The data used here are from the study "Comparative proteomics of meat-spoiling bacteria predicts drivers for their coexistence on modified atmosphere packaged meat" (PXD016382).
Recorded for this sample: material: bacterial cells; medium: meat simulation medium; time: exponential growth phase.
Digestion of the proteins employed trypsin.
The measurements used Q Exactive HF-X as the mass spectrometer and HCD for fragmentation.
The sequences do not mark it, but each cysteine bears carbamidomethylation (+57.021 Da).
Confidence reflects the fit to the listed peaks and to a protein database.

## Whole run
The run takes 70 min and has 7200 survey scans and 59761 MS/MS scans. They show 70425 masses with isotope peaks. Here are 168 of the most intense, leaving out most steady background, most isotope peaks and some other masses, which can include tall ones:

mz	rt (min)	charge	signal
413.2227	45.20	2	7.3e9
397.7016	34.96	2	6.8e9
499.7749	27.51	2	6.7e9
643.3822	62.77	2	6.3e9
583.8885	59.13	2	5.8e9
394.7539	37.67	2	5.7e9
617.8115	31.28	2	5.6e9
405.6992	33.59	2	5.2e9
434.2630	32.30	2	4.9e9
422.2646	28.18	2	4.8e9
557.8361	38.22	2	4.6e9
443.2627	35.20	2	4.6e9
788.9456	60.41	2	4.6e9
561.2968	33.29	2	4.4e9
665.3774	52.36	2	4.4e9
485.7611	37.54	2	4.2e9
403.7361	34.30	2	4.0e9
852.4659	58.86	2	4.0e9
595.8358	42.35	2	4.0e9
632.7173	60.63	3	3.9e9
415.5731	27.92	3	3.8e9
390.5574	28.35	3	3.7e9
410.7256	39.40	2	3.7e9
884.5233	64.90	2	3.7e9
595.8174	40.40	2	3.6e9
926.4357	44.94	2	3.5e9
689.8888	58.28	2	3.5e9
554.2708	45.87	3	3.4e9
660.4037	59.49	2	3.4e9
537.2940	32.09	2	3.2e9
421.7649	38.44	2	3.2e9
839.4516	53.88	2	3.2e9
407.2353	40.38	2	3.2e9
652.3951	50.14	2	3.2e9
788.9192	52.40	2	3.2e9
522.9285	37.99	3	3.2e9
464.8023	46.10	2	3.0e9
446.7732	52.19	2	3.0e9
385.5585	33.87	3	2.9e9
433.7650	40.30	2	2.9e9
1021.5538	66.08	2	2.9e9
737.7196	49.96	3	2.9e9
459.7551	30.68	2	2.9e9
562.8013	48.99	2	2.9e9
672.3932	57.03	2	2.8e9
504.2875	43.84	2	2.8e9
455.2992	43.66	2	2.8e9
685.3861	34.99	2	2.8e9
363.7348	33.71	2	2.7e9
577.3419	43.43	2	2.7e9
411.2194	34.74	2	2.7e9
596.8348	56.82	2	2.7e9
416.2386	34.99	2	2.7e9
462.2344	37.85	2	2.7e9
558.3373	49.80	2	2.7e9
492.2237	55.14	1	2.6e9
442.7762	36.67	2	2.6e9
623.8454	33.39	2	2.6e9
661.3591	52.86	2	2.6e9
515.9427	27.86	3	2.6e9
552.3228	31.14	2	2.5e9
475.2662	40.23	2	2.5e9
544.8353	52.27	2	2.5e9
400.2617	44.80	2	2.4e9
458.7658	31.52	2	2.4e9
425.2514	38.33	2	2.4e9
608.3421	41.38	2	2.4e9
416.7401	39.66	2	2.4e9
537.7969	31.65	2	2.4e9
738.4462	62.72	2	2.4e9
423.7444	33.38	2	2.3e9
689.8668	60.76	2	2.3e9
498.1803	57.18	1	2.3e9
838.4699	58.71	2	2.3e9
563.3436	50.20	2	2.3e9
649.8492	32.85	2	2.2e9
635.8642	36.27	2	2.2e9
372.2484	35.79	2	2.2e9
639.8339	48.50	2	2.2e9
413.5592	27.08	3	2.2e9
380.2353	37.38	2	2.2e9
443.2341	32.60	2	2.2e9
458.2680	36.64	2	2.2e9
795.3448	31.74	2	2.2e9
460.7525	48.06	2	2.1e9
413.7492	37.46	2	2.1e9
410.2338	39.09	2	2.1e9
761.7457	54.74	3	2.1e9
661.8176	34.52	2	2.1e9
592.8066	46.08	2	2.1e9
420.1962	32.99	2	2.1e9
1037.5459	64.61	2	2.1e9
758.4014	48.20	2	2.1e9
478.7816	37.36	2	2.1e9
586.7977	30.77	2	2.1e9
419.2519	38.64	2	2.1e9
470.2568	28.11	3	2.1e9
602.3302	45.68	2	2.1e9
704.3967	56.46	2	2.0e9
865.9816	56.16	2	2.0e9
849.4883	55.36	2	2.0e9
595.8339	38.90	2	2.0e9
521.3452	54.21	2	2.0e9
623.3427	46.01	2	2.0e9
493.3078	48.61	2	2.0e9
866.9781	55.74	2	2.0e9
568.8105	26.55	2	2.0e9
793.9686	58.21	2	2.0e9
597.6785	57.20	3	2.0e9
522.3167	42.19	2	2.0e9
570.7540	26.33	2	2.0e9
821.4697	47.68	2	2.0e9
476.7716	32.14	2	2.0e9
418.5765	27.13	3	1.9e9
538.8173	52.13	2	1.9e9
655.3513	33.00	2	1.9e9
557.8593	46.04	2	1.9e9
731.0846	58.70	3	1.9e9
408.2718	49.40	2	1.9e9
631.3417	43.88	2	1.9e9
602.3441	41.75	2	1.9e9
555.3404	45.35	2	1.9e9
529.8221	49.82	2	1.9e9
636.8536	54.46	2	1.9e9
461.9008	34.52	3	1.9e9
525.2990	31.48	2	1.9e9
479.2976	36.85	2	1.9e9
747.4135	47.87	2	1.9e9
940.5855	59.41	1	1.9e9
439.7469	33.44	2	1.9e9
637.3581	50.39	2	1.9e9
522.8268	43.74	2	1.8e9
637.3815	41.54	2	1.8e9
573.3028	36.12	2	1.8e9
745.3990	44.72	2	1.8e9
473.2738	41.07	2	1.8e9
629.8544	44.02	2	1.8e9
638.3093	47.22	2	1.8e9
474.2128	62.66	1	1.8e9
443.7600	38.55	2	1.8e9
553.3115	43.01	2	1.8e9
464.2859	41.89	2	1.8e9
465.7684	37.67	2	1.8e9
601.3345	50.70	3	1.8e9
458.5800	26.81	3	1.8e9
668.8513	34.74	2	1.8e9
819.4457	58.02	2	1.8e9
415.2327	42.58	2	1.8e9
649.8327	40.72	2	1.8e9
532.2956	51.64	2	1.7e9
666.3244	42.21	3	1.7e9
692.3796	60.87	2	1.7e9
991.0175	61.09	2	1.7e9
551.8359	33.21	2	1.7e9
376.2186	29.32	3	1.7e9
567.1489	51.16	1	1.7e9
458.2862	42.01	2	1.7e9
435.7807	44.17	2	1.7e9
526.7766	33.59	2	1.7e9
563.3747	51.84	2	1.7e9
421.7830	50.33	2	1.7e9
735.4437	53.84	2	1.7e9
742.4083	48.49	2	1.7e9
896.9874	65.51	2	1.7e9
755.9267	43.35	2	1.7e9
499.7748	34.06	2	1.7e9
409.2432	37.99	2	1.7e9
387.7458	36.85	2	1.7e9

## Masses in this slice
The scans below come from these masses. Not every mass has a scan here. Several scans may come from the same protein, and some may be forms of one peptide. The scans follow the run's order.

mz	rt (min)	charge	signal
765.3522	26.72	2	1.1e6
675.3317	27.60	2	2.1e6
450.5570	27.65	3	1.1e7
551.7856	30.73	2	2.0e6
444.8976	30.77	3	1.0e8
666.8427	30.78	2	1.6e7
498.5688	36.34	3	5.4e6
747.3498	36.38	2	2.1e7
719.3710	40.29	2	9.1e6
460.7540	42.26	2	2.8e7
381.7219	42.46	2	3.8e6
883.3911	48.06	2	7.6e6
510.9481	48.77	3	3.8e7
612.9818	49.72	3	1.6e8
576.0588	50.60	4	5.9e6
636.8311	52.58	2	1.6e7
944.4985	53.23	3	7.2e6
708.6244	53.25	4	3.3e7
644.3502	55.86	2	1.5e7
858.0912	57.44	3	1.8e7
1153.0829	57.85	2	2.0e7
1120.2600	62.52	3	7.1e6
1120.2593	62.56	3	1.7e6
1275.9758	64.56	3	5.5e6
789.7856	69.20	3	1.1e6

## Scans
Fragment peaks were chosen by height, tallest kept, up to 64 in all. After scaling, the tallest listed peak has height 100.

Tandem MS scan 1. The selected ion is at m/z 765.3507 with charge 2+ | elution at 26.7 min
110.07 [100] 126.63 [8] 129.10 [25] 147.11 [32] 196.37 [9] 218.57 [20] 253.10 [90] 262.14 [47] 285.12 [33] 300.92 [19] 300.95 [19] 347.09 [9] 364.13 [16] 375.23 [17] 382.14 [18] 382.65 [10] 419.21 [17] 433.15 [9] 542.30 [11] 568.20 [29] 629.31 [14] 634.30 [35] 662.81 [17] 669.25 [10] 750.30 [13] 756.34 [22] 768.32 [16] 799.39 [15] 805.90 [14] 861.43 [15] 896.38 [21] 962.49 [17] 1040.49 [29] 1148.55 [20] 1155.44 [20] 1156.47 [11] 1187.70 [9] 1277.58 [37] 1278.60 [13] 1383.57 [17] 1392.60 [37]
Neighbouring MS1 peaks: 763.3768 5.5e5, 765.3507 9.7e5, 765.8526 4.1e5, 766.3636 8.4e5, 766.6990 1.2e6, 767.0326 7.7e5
Interpreted peaks: {"H immonium": 110.07, "y1-H2O+": 129.10, "y1+": 147.11, "b2+": 253.10, "y2+": 262.14, "b3-H2O+": 364.13, "y3+": 375.23, "b3+": 382.14, "b5+": 568.20, "y6+": 634.30, "b6+": 669.25, "b7-H2O+": 750.30, "prec-H2O++": 756.34, "b7+": 768.32, "y8+": 861.43, "b8+": 896.38, "y9+": 962.49, "y11+": 1148.55, "b11+": 1155.44, "y12+": 1277.58, "b13+": 1383.57, "y13+": 1392.60}
Peptide: HDEGETVQGSDIDK
Certainty: 99%

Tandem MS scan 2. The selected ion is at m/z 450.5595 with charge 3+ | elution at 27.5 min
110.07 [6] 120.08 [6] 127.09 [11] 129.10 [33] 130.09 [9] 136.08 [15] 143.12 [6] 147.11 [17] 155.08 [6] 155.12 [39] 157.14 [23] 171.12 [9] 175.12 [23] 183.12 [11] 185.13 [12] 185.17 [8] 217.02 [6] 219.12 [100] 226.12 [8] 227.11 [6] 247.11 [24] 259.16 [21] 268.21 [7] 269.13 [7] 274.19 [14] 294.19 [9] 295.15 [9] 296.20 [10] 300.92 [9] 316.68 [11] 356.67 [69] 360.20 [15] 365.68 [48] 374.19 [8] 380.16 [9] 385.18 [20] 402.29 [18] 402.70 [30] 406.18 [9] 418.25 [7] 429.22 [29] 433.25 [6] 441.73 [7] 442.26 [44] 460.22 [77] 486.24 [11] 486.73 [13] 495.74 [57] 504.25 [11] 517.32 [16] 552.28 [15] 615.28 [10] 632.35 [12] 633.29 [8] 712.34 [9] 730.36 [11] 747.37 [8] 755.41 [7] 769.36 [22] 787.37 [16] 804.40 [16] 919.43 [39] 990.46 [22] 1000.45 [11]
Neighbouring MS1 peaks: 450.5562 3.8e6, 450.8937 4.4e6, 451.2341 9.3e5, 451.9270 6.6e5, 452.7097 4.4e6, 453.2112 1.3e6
Interpreted peaks: {"internal IA-CO": 157.14, "y1+": 175.12, "b2-CH4SO+": 183.12, "internal IA": 185.13, "a2+": 219.12, "b2+": 247.11, "y4++": 259.16, "y2+": 274.19, "b3-CH4SO+": 296.20, "y5++": 316.68, "b3+": 360.20, "y6-NH3++": 365.68, "y6++": 374.19, "y3+": 402.29, "y7++": 402.70, "prec-CH4SO+++": 429.22, "y8++": 460.22, "y9-H2O++": 486.73, "y9++": 495.74, "y4+": 517.32, "y10++": 552.28, "y5+": 632.35, "y6+": 747.37, "y7-NH3+": 787.37, "y7+": 804.40, "y8+": 919.43, "y9+": 990.46}
Peptide: M(+15.99)VIAN(+0.98)GDDDKVR
Certainty: 99%

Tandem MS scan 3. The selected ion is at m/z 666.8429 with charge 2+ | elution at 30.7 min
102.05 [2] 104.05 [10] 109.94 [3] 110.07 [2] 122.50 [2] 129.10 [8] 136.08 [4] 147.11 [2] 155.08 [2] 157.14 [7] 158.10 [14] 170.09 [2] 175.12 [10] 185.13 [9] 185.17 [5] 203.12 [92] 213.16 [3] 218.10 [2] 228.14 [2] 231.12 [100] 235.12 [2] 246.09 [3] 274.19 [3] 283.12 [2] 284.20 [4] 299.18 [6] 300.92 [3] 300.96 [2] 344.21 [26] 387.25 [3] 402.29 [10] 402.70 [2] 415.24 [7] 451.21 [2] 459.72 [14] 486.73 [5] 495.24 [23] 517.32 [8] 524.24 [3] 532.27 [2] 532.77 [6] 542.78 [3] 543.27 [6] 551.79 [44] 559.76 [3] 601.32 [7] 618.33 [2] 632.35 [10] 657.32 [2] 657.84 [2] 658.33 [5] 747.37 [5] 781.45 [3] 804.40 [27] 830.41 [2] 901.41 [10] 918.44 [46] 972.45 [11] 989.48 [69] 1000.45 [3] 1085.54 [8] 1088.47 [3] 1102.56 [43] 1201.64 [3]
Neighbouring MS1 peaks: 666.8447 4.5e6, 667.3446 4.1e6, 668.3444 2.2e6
Relative to scan 2, this peptide measures about 16.99 Da lighter. The peaks in common include scan 2's y1+, y2+, y3+, y4+, y5+, y6+, y7+ and y7++.
Interpreted peaks: {"M immonium": 104.05, "internal IA-CO": 157.14, "y1+": 175.12, "internal IA": 185.13, "internal VI-CO": 185.17, "a2+": 203.12, "internal VI": 213.16, "b2+": 231.12, "y2+": 274.19, "internal VIA": 284.20, "internal IAN": 299.18, "b3+": 344.21, "a4+": 387.25, "y3+": 402.29, "y7++": 402.70, "b4+": 415.24, "y8-NH3++": 451.21, "y8++": 459.72, "y9-NH3++": 486.73, "y9++": 495.24, "y4+": 517.32, "y10-H2O++": 542.78, "y10-NH3++": 543.27, "y10++": 551.79, "y11++": 601.32, "y5+": 632.35, "prec-H2O++": 657.84, "prec-NH3++": 658.33, "y6+": 747.37, "y7+": 804.40, "y8-NH3+": 901.41, "y8+": 918.44, "y9-NH3+": 972.45, "y9+": 989.48, "y10-NH3+": 1085.54, "y10+": 1102.56, "y11+": 1201.64}
Peptide: MVIANGDDDKVR
Certainty: 99%

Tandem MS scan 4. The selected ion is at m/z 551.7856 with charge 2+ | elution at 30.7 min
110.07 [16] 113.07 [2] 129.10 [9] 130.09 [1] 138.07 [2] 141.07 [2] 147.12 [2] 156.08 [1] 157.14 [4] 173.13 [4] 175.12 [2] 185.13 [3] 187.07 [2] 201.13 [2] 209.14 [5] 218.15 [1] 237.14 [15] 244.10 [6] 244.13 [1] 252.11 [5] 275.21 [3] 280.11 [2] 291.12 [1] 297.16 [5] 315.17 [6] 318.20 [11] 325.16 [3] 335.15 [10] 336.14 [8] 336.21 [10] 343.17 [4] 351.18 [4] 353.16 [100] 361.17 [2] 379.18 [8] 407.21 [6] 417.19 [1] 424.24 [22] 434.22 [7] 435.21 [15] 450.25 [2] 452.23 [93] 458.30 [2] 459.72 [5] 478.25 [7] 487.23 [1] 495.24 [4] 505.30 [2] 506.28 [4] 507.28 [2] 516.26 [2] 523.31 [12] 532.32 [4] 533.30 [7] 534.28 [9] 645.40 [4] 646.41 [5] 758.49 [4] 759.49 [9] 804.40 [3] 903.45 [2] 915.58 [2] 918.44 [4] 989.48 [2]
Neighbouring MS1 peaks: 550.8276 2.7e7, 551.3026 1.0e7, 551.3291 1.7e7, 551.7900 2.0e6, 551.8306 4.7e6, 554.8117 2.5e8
Compared with scan 3, this peptide measures about 230.11 Da lighter. The peaks in common include scan 3's y1+, y7+, y8+, y8++, y9+ and y9++. Shifted by that mass: scan 3's b4+ to 185.13 (b2+ here).
Interpreted peaks: {"a2+": 157.14, "y1+": 175.12, "b2+": 185.13, "y8++": 459.72, "y9++": 495.24, "y7+": 804.40, "y8+": 918.44, "y9+": 989.48}
Peptide: IANGDDDKVR
Certainty: 50%

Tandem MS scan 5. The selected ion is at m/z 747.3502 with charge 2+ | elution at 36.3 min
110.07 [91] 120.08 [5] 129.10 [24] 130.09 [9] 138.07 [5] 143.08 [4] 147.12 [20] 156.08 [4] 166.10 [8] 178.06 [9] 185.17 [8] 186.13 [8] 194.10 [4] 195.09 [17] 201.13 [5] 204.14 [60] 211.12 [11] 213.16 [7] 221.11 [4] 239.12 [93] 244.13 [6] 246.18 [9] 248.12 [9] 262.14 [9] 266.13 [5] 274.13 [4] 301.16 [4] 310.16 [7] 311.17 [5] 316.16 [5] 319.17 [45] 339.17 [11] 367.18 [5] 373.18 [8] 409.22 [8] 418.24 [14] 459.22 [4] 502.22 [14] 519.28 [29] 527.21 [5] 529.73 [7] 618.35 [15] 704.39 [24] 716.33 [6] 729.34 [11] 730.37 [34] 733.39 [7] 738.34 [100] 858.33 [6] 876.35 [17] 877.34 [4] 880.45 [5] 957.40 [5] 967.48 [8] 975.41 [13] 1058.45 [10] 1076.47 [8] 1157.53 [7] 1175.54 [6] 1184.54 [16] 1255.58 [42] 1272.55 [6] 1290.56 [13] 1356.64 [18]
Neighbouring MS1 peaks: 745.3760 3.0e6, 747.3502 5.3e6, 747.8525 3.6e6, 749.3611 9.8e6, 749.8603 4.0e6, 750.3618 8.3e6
Interpreted peaks: {"H immonium": 110.07, "F immonium": 120.08, "y1-H2O+": 129.10, "y1-NH3+": 130.09, "y1+": 147.12, "y2-H2O+": 186.13, "internal VT": 201.13, "y2+": 204.14, "a2+": 211.12, "b2-H2O+": 221.11, "b2+": 239.12, "y3-H2O+": 301.16, "b3+": 310.16, "internal DVT": 316.16, "y3+": 319.17, "b4+": 367.18, "internal TVDG": 373.18, "y4+": 418.24, "y5+": 519.28, "b5+": 527.21, "b10-H2O++": 529.73, "y6+": 618.35, "prec-H2O++": 738.34, "b8-H2O+": 858.33, "b8+": 876.35, "y8+": 880.45, "b9-H2O+": 957.40, "y9+": 967.48, "b9+": 975.41, "b10-H2O+": 1058.45, "b10+": 1076.47, "b11-H2O+": 1157.53, "b11+": 1175.54, "y11+": 1184.54, "y12+": 1255.58, "b12-H2O+": 1272.55, "b12+": 1290.56, "y13+": 1356.64}
Peptide: HTAGCSFDVTVDGK
Certainty: 99%

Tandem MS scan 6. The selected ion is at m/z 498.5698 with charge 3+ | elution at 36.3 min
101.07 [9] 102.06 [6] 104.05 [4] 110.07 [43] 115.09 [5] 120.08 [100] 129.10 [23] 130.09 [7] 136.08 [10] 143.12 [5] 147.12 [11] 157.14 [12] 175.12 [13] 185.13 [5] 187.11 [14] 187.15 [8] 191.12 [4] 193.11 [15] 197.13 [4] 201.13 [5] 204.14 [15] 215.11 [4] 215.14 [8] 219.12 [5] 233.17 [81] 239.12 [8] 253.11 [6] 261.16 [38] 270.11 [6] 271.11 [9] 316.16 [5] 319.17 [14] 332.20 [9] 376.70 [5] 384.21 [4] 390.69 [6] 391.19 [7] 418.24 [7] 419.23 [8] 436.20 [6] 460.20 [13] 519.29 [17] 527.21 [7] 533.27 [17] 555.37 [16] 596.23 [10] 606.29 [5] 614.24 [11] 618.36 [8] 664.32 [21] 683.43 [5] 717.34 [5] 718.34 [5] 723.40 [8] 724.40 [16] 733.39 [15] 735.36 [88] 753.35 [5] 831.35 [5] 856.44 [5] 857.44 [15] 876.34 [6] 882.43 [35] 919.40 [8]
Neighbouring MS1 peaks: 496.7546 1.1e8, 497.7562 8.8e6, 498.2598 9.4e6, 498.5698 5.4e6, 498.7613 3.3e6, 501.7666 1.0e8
Same neutral mass as scan 5, in a different charge state and at about the same time. Recurring here: that scan's b5+, b8+, y1+, y2+, y3+, y4+, y5+ and y6+.
Interpreted peaks: {"H immonium": 110.07, "F immonium": 120.08, "y1-H2O+": 129.10, "y1-NH3+": 130.09, "y1+": 147.12, "y2-NH3+": 187.11, "y2+": 204.14, "b2+": 239.12, "internal DVT": 316.16, "y3+": 319.17, "y4+": 418.24, "y5+": 519.29, "b5+": 527.21, "b6-H2O+": 596.23, "b6+": 614.24, "y6+": 618.36, "y7+": 733.39, "b8+": 876.34}
Peptide: HTAGCSFDVTVDGK
Certainty: 99%
Probably co-isolated: IFAMNGTNK, 2+, precursor 498.26. Ions: b2+ 261.16, b3+ 332.20, y4+ 419.23, y5+ 533.27, y6+ 664.32, b7+ 735.36, y8+ 882.43

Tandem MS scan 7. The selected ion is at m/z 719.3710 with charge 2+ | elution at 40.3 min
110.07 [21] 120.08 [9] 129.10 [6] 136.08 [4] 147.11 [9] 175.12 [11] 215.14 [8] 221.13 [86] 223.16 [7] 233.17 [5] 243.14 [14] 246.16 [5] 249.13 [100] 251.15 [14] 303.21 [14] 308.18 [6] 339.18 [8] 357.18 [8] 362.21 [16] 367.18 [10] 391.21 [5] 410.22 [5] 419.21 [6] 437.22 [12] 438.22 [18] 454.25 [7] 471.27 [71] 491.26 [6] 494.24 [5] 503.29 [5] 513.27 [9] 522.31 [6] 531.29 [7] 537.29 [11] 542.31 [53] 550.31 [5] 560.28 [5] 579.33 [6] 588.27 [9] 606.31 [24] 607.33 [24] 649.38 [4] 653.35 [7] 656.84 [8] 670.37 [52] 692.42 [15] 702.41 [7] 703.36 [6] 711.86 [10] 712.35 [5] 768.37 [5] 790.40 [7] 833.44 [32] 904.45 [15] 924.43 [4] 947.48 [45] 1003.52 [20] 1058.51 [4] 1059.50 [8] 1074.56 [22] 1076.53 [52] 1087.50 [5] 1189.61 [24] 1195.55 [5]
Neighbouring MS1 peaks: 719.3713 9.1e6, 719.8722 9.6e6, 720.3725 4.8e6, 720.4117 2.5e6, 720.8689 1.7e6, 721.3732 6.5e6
Interpreted peaks: {"F immonium": 120.08, "Y immonium": 136.08, "y1+": 175.12, "internal IE-CO": 215.14, "a2+": 221.13, "internal IE": 243.14, "y2+": 246.16, "b2+": 249.13, "b3+": 362.21, "y4-NH3+": 454.25, "y4+": 471.27, "b4+": 491.26, "y5+": 542.31, "b5-NH3+": 588.27, "y6-NH3+": 653.35, "y6+": 670.37, "b6+": 768.37, "y7+": 833.44, "y8+": 947.48, "y9-H2O+": 1058.51, "y9-NH3+": 1059.50, "y9+": 1076.53, "y10+": 1189.61}
Peptide: TFIENYQAPQAR
Certainty: 99%

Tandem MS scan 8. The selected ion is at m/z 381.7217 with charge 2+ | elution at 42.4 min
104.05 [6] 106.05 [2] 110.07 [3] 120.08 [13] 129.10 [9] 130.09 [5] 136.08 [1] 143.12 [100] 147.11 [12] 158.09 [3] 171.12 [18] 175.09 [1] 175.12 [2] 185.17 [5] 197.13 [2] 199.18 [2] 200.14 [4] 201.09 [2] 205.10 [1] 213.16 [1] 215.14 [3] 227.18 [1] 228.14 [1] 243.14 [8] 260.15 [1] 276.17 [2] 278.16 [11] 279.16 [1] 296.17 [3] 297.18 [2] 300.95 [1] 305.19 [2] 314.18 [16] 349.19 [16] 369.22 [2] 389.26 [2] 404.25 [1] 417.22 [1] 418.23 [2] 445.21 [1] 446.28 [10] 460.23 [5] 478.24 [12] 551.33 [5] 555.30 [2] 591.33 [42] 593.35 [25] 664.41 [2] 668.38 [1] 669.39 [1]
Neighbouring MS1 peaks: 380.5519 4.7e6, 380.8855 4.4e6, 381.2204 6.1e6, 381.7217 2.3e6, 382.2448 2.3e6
Interpreted peaks: {"M immonium": 104.05, "y1-H2O+": 129.10, "y1-NH3+": 130.09, "a2+": 143.12, "y1+": 147.11, "b2+": 171.12, "internal IL-CO": 199.18, "internal EA": 201.09, "internal LE-CO": 215.14, "internal IL": 227.18, "internal LE": 243.14, "y2-H2O+": 260.15, "y2+": 278.16, "y5++": 296.17, "internal LEA": 314.18, "y3+": 349.19, "internal LEAM": 445.21, "y4-H2O+": 460.23, "y4+": 478.24, "y5+": 591.33}
Peptide: GILEAMK picked at isotope +1
Certainty: 99%

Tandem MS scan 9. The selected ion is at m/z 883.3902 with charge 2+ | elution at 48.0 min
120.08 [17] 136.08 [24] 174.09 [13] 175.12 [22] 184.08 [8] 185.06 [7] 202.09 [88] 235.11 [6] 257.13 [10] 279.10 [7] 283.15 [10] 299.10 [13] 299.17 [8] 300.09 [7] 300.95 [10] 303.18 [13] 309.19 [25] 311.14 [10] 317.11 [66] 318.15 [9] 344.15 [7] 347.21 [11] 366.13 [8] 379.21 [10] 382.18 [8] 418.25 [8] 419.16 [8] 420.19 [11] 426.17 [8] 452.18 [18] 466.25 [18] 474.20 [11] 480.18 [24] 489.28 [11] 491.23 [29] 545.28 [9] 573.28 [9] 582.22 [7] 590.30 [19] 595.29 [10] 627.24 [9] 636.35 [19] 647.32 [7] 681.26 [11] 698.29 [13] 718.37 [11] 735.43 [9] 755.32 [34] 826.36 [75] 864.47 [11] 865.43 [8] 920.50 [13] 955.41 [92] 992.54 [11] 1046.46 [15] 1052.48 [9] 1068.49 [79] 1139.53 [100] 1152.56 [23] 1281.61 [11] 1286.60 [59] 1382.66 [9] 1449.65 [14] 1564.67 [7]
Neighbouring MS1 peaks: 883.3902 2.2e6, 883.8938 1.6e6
Interpreted peaks: {"F immonium": 120.08, "Y immonium": 136.08, "a2+": 174.09, "y1+": 175.12, "b2-H2O+": 184.08, "b2-NH3+": 185.06, "b2+": 202.09, "internal DY": 279.10, "internal YF-CO": 283.15, "b3-H2O+": 299.10, "b3-NH3+": 300.09, "y2+": 303.18, "internal YF": 311.14, "b3+": 317.11, "internal SDY": 366.13, "internal YFA": 382.18, "internal DYF": 426.17, "a4+": 452.18, "y3+": 466.25, "b4+": 480.18, "y4+": 595.29, "b5+": 627.24, "b6-NH3+": 681.26, "b6+": 698.29, "y5+": 755.32, "y6+": 826.36, "y7+": 955.41, "y8+": 1068.49, "y9+": 1139.53, "y10+": 1286.60}
Peptide: NSDYFALEACEYQR
Certainty: 99%

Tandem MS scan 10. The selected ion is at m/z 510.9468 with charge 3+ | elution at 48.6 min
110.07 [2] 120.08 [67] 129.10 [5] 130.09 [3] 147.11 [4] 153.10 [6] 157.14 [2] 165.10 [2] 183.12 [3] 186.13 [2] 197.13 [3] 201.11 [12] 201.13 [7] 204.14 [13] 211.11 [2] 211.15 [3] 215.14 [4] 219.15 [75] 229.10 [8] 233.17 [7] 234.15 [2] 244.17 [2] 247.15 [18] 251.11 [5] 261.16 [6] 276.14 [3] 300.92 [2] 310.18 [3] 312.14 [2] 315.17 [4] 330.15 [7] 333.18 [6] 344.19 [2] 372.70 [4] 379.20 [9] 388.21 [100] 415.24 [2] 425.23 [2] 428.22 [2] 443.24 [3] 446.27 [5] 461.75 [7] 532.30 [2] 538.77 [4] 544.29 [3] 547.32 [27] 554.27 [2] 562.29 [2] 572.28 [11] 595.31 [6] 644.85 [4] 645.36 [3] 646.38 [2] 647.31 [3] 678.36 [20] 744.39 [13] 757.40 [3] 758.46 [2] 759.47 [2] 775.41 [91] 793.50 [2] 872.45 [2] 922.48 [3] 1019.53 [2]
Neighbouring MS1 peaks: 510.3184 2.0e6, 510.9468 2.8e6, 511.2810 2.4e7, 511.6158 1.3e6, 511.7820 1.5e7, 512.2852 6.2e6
Interpreted peaks: {"H immonium": 110.07, "F immonium": 120.08, "a2+": 201.13, "b2-H2O+": 211.11, "b3-H2O+": 310.18, "y6++": 372.70, "y7-NH3++": 428.22, "y5+": 647.31, "y6+": 744.39, "y7+": 872.45}
Peptide: EVVAIFQPHTFSR
Certainty: 90%

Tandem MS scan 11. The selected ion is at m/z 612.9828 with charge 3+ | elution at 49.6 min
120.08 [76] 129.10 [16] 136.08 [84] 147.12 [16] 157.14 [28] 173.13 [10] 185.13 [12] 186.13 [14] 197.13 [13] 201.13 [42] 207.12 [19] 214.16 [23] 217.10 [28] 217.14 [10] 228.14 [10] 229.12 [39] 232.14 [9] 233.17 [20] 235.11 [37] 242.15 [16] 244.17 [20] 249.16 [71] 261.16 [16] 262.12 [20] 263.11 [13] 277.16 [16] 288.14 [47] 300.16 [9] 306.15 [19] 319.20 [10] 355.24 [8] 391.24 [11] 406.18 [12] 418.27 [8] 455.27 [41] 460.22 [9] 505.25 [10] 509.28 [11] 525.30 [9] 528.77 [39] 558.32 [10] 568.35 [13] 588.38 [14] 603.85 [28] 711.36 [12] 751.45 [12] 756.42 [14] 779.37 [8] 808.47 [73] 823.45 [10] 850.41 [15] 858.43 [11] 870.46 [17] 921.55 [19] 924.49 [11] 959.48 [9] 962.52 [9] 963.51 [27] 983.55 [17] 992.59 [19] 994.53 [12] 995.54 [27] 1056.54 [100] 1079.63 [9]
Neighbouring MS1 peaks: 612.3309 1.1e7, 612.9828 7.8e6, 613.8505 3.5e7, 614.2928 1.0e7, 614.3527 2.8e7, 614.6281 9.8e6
Interpreted peaks: {"F immonium": 120.08, "Y immonium": 136.08, "a2+": 249.16, "b2+": 277.16, "internal GSFN": 406.18, "y4+": 525.30, "y9++": 528.77, "y6+": 711.36, "y7+": 858.43, "y8+": 959.48, "y9+": 1056.54}
Peptide: LYGSFNVPTFGEHNVR
Certainty: 90%
Probably co-isolated: FSAIGYGIVATK, 2+, precursor 613.85. Ions: y1+ 147.12, b2+ 235.11, b3+ 306.15, y3+ 319.20, y4+ 418.27, y6+ 588.38, y7+ 751.45, y8+ 808.47, y9+ 921.55, y10+ 992.59, y11+ 1079.63

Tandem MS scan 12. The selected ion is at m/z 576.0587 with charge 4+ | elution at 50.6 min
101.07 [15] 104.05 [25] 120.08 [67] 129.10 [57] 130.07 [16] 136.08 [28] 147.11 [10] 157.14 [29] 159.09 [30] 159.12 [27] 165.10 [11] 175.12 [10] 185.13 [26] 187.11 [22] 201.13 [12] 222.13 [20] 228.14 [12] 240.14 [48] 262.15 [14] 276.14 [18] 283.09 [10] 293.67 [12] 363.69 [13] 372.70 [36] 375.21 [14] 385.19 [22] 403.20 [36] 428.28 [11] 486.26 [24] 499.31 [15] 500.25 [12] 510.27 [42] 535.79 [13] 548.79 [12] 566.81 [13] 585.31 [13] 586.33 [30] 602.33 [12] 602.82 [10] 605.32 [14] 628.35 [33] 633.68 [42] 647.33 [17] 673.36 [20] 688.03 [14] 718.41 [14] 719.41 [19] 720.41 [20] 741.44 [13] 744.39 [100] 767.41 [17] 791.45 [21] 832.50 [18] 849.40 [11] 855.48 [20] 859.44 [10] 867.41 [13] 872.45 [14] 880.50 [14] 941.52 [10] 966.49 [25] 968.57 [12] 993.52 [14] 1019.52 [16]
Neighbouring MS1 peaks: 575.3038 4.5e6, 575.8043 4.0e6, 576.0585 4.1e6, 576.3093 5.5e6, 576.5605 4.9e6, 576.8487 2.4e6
Against scan 10, this peptide measures about 770.39 Da heavier. Shared peaks include that scan's y6+, y6++ and y7+.
Interpreted peaks: {"Q immonium": 101.07, "F immonium": 120.08, "Y immonium": 136.08, "internal AI-CO": 157.14, "y1+": 175.12, "internal AI": 185.13, "b2-H2O+": 222.13, "b2+": 240.14, "y2+": 262.15, "internal FQ": 276.14, "y6-H2O++": 363.69, "y6++": 372.70, "a3+": 375.21, "b3-H2O+": 385.19, "b3+": 403.20, "internal DREV": 500.25, "y4+": 510.27, "y9++": 566.81, "b10++": 585.31, "y10++": 602.33, "y16+++": 633.68, "y5+": 647.33, "y17+++": 688.03, "y6+": 744.39, "y7+": 872.45, "y8+": 1019.52}
Peptide: (-17.03)-QKYPDREVVAIFQPHTFSR
Certainty: 99%

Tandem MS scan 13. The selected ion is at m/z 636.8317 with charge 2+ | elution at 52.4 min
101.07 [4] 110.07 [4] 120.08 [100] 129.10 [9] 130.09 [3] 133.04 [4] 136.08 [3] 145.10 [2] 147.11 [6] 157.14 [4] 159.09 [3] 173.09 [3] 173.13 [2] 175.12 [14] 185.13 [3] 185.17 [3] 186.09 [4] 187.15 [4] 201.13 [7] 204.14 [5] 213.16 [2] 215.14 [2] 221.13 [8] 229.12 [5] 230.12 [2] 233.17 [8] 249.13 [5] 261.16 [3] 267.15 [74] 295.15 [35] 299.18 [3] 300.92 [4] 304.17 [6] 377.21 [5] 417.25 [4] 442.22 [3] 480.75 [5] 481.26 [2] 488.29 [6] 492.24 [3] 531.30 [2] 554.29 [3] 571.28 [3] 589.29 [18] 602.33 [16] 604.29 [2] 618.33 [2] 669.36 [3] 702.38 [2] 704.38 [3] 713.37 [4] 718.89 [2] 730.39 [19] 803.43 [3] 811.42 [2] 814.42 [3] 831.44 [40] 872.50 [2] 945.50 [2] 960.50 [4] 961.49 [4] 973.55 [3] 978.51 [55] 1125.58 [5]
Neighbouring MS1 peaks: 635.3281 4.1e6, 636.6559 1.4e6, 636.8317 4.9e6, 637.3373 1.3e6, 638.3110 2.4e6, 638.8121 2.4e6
Interpreted peaks: {"Q immonium": 101.07, "F immonium": 120.08, "internal AL-CO": 157.14, "y1+": 175.12, "internal AL": 185.13, "internal NA": 186.09, "internal FT-CO": 221.13, "internal TQ": 230.12, "internal FT": 249.13, "a2+": 267.15, "b2+": 295.15, "internal NAL": 299.18, "y2+": 304.17, "y3+": 417.25, "b3+": 442.22, "y8-H2O++": 480.75, "y4+": 488.29, "y9-H2O++": 554.29, "y5+": 602.33, "y6-NH3+": 713.37, "y6+": 730.39, "y7-NH3+": 814.42, "y7+": 831.44, "y8-H2O+": 960.50, "y8-NH3+": 961.49, "y8+": 978.51, "y9+": 1125.58}
Peptide: FFFTQNALER
Certainty: 99%
Probably co-isolated: LFTFHADICTLPDTEK, 3+, precursor 636.66. Ions: y1+ 147.11, b2+ 261.16, y3+ 377.21, y5+ 589.29, y6+ 702.38, y7+ 803.43, b8+ 945.50

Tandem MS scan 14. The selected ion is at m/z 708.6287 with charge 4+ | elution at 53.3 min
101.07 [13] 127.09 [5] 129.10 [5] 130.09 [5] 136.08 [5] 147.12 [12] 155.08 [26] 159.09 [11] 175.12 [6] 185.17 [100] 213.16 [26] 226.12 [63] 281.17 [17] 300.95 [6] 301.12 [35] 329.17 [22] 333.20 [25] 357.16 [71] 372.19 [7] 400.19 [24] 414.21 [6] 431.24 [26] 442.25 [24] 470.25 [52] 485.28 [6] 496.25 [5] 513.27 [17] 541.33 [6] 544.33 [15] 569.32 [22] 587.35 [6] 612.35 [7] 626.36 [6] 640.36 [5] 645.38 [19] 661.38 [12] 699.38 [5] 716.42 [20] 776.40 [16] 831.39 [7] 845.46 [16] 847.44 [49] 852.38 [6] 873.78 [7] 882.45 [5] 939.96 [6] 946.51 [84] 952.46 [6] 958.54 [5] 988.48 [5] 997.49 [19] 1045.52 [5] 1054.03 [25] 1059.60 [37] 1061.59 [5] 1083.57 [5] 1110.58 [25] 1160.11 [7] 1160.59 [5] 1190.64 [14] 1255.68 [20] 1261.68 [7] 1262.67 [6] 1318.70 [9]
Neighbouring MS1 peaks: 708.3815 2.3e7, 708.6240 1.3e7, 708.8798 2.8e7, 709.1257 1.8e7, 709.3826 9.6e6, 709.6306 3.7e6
Interpreted peaks: {"Q immonium": 101.07, "Y immonium": 136.08, "y1+": 175.12, "a2+": 185.17, "b2+": 213.16, "internal GDQ": 301.12, "internal GDQV": 400.19, "internal IGDQ": 414.21, "y4+": 431.24, "a5+": 485.28, "b5-NH3+": 496.25, "b5+": 513.27, "y5+": 544.33, "b6+": 612.35, "y6+": 645.38, "y7+": 716.42, "y8+": 845.46, "y24+++": 873.78, "y16++": 882.45, "y18-H2O++": 988.48, "y18++": 997.49, "y19-NH3++": 1045.52, "y19++": 1054.03, "y20++": 1110.58, "y21++": 1160.11, "y12+": 1255.68}
Peptide: VIGDQVLIDDYAHHPAEIEATINAAR
Certainty: 90%

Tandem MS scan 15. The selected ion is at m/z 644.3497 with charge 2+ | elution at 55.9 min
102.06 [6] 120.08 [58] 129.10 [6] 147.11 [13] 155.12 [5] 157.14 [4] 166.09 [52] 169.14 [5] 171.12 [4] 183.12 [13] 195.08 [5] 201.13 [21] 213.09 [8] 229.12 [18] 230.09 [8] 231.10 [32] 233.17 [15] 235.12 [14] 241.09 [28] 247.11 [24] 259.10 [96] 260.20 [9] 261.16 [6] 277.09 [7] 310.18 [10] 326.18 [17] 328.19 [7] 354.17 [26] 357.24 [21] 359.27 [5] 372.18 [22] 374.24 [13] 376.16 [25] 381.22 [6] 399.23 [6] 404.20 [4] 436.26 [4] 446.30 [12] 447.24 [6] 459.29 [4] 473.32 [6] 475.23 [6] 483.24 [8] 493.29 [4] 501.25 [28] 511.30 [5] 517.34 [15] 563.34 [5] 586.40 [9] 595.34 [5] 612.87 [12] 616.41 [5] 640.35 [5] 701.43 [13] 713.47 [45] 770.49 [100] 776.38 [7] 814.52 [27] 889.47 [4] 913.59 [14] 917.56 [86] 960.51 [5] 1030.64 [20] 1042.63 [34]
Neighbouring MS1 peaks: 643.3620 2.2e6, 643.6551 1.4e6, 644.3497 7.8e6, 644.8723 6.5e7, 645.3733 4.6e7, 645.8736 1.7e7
Interpreted peaks: {"a1+": 102.06, "F immonium": 120.08, "y1+": 166.09, "a2+": 201.13, "b2+": 229.12, "b3-H2O+": 310.18, "b3+": 328.19, "b4-H2O+": 381.22, "b4+": 399.23, "y3+": 404.20, "y4-H2O+": 483.24, "y4+": 501.25, "y6+": 776.38, "y7+": 889.47, "y8+": 960.51}
Peptide: EVVAIFQPHTF
Certainty: 99%

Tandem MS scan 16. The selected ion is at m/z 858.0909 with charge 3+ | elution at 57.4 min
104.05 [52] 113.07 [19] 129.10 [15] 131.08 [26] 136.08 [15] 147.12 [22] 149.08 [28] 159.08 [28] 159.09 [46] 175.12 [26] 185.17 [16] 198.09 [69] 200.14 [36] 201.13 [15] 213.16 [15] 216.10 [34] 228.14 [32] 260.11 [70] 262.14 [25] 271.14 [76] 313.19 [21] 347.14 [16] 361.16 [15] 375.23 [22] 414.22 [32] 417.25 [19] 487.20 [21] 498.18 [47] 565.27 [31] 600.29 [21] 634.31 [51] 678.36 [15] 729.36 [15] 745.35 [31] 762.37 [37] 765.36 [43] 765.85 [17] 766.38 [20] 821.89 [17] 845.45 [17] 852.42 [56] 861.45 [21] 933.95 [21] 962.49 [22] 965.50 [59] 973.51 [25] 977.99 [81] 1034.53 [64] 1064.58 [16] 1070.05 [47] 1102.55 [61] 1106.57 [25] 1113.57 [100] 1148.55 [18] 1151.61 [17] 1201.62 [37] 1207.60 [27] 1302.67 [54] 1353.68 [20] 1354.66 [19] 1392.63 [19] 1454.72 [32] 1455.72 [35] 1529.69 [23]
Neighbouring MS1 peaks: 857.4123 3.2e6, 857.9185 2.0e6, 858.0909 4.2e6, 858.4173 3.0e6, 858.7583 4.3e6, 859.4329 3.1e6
Relative to scan 1, this peptide measures about 1042.56 Da heavier. The peaks in common include that scan's y1+, y2+, y3+, y6+, y8+, y9+ and y11+.
Interpreted peaks: {"M immonium": 104.05, "y1-H2O+": 129.10, "a2+": 131.08, "y1+": 147.12, "b2+": 159.08, "b3-H2O+": 198.09, "internal VQ-CO": 200.14, "internal TV": 201.13, "b3+": 216.10, "internal VQ": 228.14, "y2+": 262.14, "internal LAQ": 313.19, "b4+": 347.14, "y3+": 375.23, "b6-H2O+": 487.20, "b7-H2O+": 600.29, "y6+": 634.31, "y7-NH3+": 745.35, "y7+": 762.37, "y15++": 821.89, "prec-NH3+++": 852.42, "y8+": 861.45, "y17-NH3++": 933.95, "y9+": 962.49, "y18++": 977.99, "y19++": 1034.53, "y20++": 1070.05, "y21++": 1113.57, "y11+": 1148.55, "y23++": 1207.60, "y13+": 1392.63, "y14+": 1529.69}
Peptide: GTGMSALAQILHDEGETVQGSDIDK
Certainty: 99%
Probably co-isolated: MQTSDSVLSSIGMAMR, 2+, precursor 857.42. Ions: y1+ 175.12, b2+ 260.11, b3+ 361.16, y5+ 565.27, y6+ 678.36, y9+ 965.50, y10+ 1064.58, y11+ 1151.61, y13+ 1353.68, y14+ 1454.72

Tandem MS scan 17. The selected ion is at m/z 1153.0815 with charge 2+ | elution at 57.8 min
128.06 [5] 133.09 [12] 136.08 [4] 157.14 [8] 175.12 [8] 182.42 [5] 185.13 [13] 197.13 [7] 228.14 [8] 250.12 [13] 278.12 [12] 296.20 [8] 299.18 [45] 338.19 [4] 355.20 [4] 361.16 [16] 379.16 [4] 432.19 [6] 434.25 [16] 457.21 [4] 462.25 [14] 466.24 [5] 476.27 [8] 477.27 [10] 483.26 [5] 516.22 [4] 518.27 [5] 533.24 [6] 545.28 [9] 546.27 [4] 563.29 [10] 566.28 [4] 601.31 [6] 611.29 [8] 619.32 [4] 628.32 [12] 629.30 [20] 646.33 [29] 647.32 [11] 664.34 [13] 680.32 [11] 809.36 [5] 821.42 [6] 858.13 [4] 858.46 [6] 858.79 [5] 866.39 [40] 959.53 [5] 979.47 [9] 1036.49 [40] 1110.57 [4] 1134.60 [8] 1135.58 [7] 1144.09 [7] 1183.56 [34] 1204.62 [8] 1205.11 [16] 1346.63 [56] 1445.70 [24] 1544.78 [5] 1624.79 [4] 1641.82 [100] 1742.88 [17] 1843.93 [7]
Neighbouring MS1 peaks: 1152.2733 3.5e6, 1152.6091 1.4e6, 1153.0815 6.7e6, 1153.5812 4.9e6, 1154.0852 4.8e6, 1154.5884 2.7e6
Interpreted peaks: {"Y immonium": 136.08, "a2+": 157.14, "y1+": 175.12, "b2+": 185.13, "internal PV": 197.13, "internal LN": 228.14, "internal NY-CO": 250.12, "internal NY": 278.12, "internal PVV": 296.20, "b3+": 299.18, "y2+": 338.19, "internal NYT-H2O": 361.16, "internal NYT": 379.16, "b5-H2O+": 545.28, "b5-NH3+": 546.27, "b5+": 563.29, "y4+": 566.28, "b6-H2O+": 646.33, "b6+": 664.34, "y5+": 680.32, "y6+": 809.36, "y14++": 821.42, "y7+": 866.39, "b9+": 959.53, "y8+": 979.47, "y9+": 1036.49, "prec-H2O++": 1144.09, "y10+": 1183.56, "y11+": 1346.63, "y12+": 1445.70, "y13+": 1544.78, "y14-NH3+": 1624.79, "y14+": 1641.82, "y15+": 1742.88, "y16+": 1843.93}
Peptide: ALNYTTPVVYFGIGENNNYR
Certainty: 99%

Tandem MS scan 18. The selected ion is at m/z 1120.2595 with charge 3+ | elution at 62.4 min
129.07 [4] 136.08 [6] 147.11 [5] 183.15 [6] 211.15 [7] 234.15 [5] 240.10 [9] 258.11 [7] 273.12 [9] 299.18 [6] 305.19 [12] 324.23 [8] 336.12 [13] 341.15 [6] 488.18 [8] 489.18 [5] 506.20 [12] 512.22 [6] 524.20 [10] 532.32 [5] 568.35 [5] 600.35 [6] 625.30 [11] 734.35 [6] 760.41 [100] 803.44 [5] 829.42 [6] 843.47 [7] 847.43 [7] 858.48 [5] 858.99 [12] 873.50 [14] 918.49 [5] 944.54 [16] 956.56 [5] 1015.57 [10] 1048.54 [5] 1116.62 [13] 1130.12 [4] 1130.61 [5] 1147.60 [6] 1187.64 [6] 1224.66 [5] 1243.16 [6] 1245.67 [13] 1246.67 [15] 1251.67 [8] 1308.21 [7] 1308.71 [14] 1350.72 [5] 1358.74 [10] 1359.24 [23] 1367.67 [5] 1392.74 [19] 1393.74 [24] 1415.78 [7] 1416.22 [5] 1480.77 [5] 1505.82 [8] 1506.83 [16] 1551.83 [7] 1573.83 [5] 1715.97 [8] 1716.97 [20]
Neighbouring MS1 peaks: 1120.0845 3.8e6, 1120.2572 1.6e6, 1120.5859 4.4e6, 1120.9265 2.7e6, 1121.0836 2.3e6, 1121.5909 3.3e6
Interpreted peaks: {"y1+": 147.11, "b2-H2O+": 240.10, "b2+": 258.11, "b3-H2O+": 341.15, "b5-H2O+": 512.22, "b6-H2O+": 625.30, "y20++": 1130.12, "y21++": 1187.64, "y22-NH3++": 1243.16, "y22++": 1251.67, "y23++": 1308.21, "y23++ 13C": 1308.71, "y24++": 1358.74, "y24++ 13C": 1359.24}
Peptide: EQTGNLTIQDLADLIEGSHVIQEQHTEVLK
Certainty: 60%

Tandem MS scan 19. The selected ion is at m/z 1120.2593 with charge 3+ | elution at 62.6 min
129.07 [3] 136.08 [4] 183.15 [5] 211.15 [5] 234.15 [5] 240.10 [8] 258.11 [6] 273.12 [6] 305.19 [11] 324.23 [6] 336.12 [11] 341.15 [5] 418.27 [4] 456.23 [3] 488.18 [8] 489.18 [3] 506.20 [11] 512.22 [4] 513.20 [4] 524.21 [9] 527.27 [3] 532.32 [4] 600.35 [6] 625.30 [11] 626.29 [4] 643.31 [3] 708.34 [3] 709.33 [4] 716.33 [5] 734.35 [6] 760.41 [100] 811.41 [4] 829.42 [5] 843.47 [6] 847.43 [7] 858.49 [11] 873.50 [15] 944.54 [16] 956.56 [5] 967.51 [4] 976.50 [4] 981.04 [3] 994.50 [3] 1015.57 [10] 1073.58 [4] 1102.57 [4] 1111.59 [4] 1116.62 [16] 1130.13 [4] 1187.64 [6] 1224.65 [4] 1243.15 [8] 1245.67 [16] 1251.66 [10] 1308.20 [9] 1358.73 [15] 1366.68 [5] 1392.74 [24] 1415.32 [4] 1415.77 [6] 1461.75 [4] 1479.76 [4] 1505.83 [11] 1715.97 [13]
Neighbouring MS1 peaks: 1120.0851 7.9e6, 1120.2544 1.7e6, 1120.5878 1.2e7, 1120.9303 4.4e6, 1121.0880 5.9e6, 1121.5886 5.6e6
Interpreted peaks: {"b2-H2O+": 240.10, "b2+": 258.11, "b3-H2O+": 341.15, "b5-H2O+": 512.22, "b5-NH3+": 513.20, "b6-H2O+": 625.30, "b6-NH3+": 626.29, "b6+": 643.31, "b9-H2O+": 967.51, "y19++": 1073.58, "y9+": 1111.59, "y20++": 1130.13, "y21++": 1187.64, "y22-NH3++": 1243.15, "y22++": 1251.66, "y23++": 1308.20, "y24++": 1358.73}
Peptide: EQTGNLTIQDLADLIEGSHVIQEQHTEVLK
Certainty: 60%

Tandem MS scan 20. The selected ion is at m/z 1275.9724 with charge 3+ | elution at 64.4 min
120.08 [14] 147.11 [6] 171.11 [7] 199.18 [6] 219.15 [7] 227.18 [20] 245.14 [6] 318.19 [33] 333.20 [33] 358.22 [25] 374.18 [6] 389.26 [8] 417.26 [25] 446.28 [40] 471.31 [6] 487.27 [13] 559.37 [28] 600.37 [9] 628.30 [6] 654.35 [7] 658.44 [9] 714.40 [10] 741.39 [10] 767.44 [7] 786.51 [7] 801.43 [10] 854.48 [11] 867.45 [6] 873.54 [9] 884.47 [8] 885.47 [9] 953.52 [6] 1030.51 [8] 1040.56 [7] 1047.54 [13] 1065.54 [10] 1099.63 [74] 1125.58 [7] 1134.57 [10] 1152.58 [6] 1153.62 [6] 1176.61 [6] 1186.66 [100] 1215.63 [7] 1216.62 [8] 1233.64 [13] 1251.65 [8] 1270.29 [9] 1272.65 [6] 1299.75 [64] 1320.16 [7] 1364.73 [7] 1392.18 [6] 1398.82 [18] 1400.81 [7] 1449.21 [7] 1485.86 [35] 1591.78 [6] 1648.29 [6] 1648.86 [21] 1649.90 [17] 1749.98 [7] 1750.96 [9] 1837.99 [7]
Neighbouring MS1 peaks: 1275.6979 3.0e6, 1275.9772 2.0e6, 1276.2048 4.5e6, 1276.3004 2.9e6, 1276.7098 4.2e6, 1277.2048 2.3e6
Interpreted peaks: {"F immonium": 120.08, "y10-NH3++": 628.30, "y9+": 1125.58, "prec-NH3+++": 1270.29, "y10+": 1272.65}
Peptide: GTGMSALAQILHDEGETVQGSDIDKFFFTQNALER
Certainty: 60%
Alternatives: GVIQNADAYLFESNHDLEMLRM(+15.99)GQYPWSLKQR - 10%
Another sequence also explains some of the peaks.

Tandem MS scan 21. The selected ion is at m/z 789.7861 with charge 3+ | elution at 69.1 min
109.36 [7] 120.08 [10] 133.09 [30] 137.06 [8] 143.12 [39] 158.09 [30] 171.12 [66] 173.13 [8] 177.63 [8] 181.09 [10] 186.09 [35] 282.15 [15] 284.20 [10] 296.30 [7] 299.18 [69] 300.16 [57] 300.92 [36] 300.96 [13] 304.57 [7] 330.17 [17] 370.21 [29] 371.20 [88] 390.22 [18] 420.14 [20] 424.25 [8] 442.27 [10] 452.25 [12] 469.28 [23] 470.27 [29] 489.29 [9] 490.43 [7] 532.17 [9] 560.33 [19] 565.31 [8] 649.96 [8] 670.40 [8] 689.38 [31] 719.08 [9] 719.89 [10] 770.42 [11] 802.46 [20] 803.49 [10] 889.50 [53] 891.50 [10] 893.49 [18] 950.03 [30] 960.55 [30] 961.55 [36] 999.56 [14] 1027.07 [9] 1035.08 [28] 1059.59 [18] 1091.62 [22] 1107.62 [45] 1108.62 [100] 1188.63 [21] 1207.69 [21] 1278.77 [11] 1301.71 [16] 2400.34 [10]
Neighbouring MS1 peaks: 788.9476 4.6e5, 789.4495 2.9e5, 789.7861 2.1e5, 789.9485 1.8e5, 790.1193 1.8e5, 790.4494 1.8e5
Interpreted peaks: {"F immonium": 120.08, "a2+": 158.09, "b2+": 186.09, "b3-NH3+": 282.15, "internal LAV": 284.20, "b3+": 299.18, "internal LEG": 300.16, "internal SIE": 330.17, "b4+": 370.21, "y3+": 390.22, "b5-NH3+": 452.25, "b5+": 469.28, "y4+": 489.29, "y5+": 560.33, "y6+": 689.38, "y13++": 719.89, "y14++": 770.42, "y7+": 802.46, "y8+": 889.50, "y16++": 893.49, "y17++": 950.03, "y18++": 999.56, "y19++": 1035.08, "y10+": 1059.59, "y20++": 1091.62, "y11+": 1188.63, "y12+": 1301.71}
Peptide: NALAVIVFTHLEGLSIEAVQSR
Certainty: 99%

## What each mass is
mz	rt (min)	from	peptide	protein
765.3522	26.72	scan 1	HDEGETVQGSDIDK	murC
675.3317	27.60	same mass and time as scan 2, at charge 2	M(+15.99)VIAN(+0.98)GDDDKVR	murC
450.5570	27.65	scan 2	M(+15.99)VIAN(+0.98)GDDDKVR	murC
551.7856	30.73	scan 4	IANGDDDKVR (uncertain)	murC, if the peptide is right
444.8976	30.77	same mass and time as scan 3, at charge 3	MVIANGDDDKVR	murC
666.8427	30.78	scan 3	MVIANGDDDKVR	murC
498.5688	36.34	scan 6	HTAGCSFDVTVDGK	murC
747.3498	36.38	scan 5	HTAGCSFDVTVDGK	murC
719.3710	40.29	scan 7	TFIENYQAPQAR	Cytokinin riboside 5'-monophosphate phosphoribohydrolase (A0A1D2KTI9)
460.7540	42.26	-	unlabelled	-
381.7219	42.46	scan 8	GILEAMK picked at isotope +1	aroE
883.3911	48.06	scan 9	NSDYFALEACEYQR	murC
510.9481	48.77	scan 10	EVVAIFQPHTFSR	murC
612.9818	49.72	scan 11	LYGSFNVPTFGEHNVR	murC
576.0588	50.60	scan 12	(-17.03)-QKYPDREVVAIFQPHTFSR	murC
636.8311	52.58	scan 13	FFFTQNALER	murC
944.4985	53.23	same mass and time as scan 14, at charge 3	VIGDQVLIDDYAHHPAEIEATINAAR	murC
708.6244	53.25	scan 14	VIGDQVLIDDYAHHPAEIEATINAAR	murC
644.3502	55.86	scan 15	EVVAIFQPHTF	murC
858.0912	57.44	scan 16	GTGMSALAQILHDEGETVQGSDIDK	murC
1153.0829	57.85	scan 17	ALNYTTPVVYFGIGENNNYR	murC
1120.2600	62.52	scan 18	EQTGNLTIQDLADLIEGSHVIQEQHTEVLK (uncertain)	murC, if the peptide is right
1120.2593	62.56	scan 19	EQTGNLTIQDLADLIEGSHVIQEQHTEVLK (uncertain)	murC, if the peptide is right
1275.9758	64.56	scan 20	GTGMSALAQILHDEGETVQGSDIDKFFFTQNALER (uncertain)	murC, if the peptide is right
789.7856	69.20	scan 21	NALAVIVFTHLEGLSIEAVQSR	murC

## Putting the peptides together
- Scans 1, 2, 3, 5, 6, 9, 10, 11, 12, 13, 14, 15, 16, 17 and 21: 13 peptides of UDP-N-acetylmuramate--L-alanine ligase (murC, A0A1D2KZZ0). These scans cover residues 11-45, 143-156, 199-230, 237-288 and 303-347 of its 435 residues. Scans 4, 18, 19 and 20 may belong here too.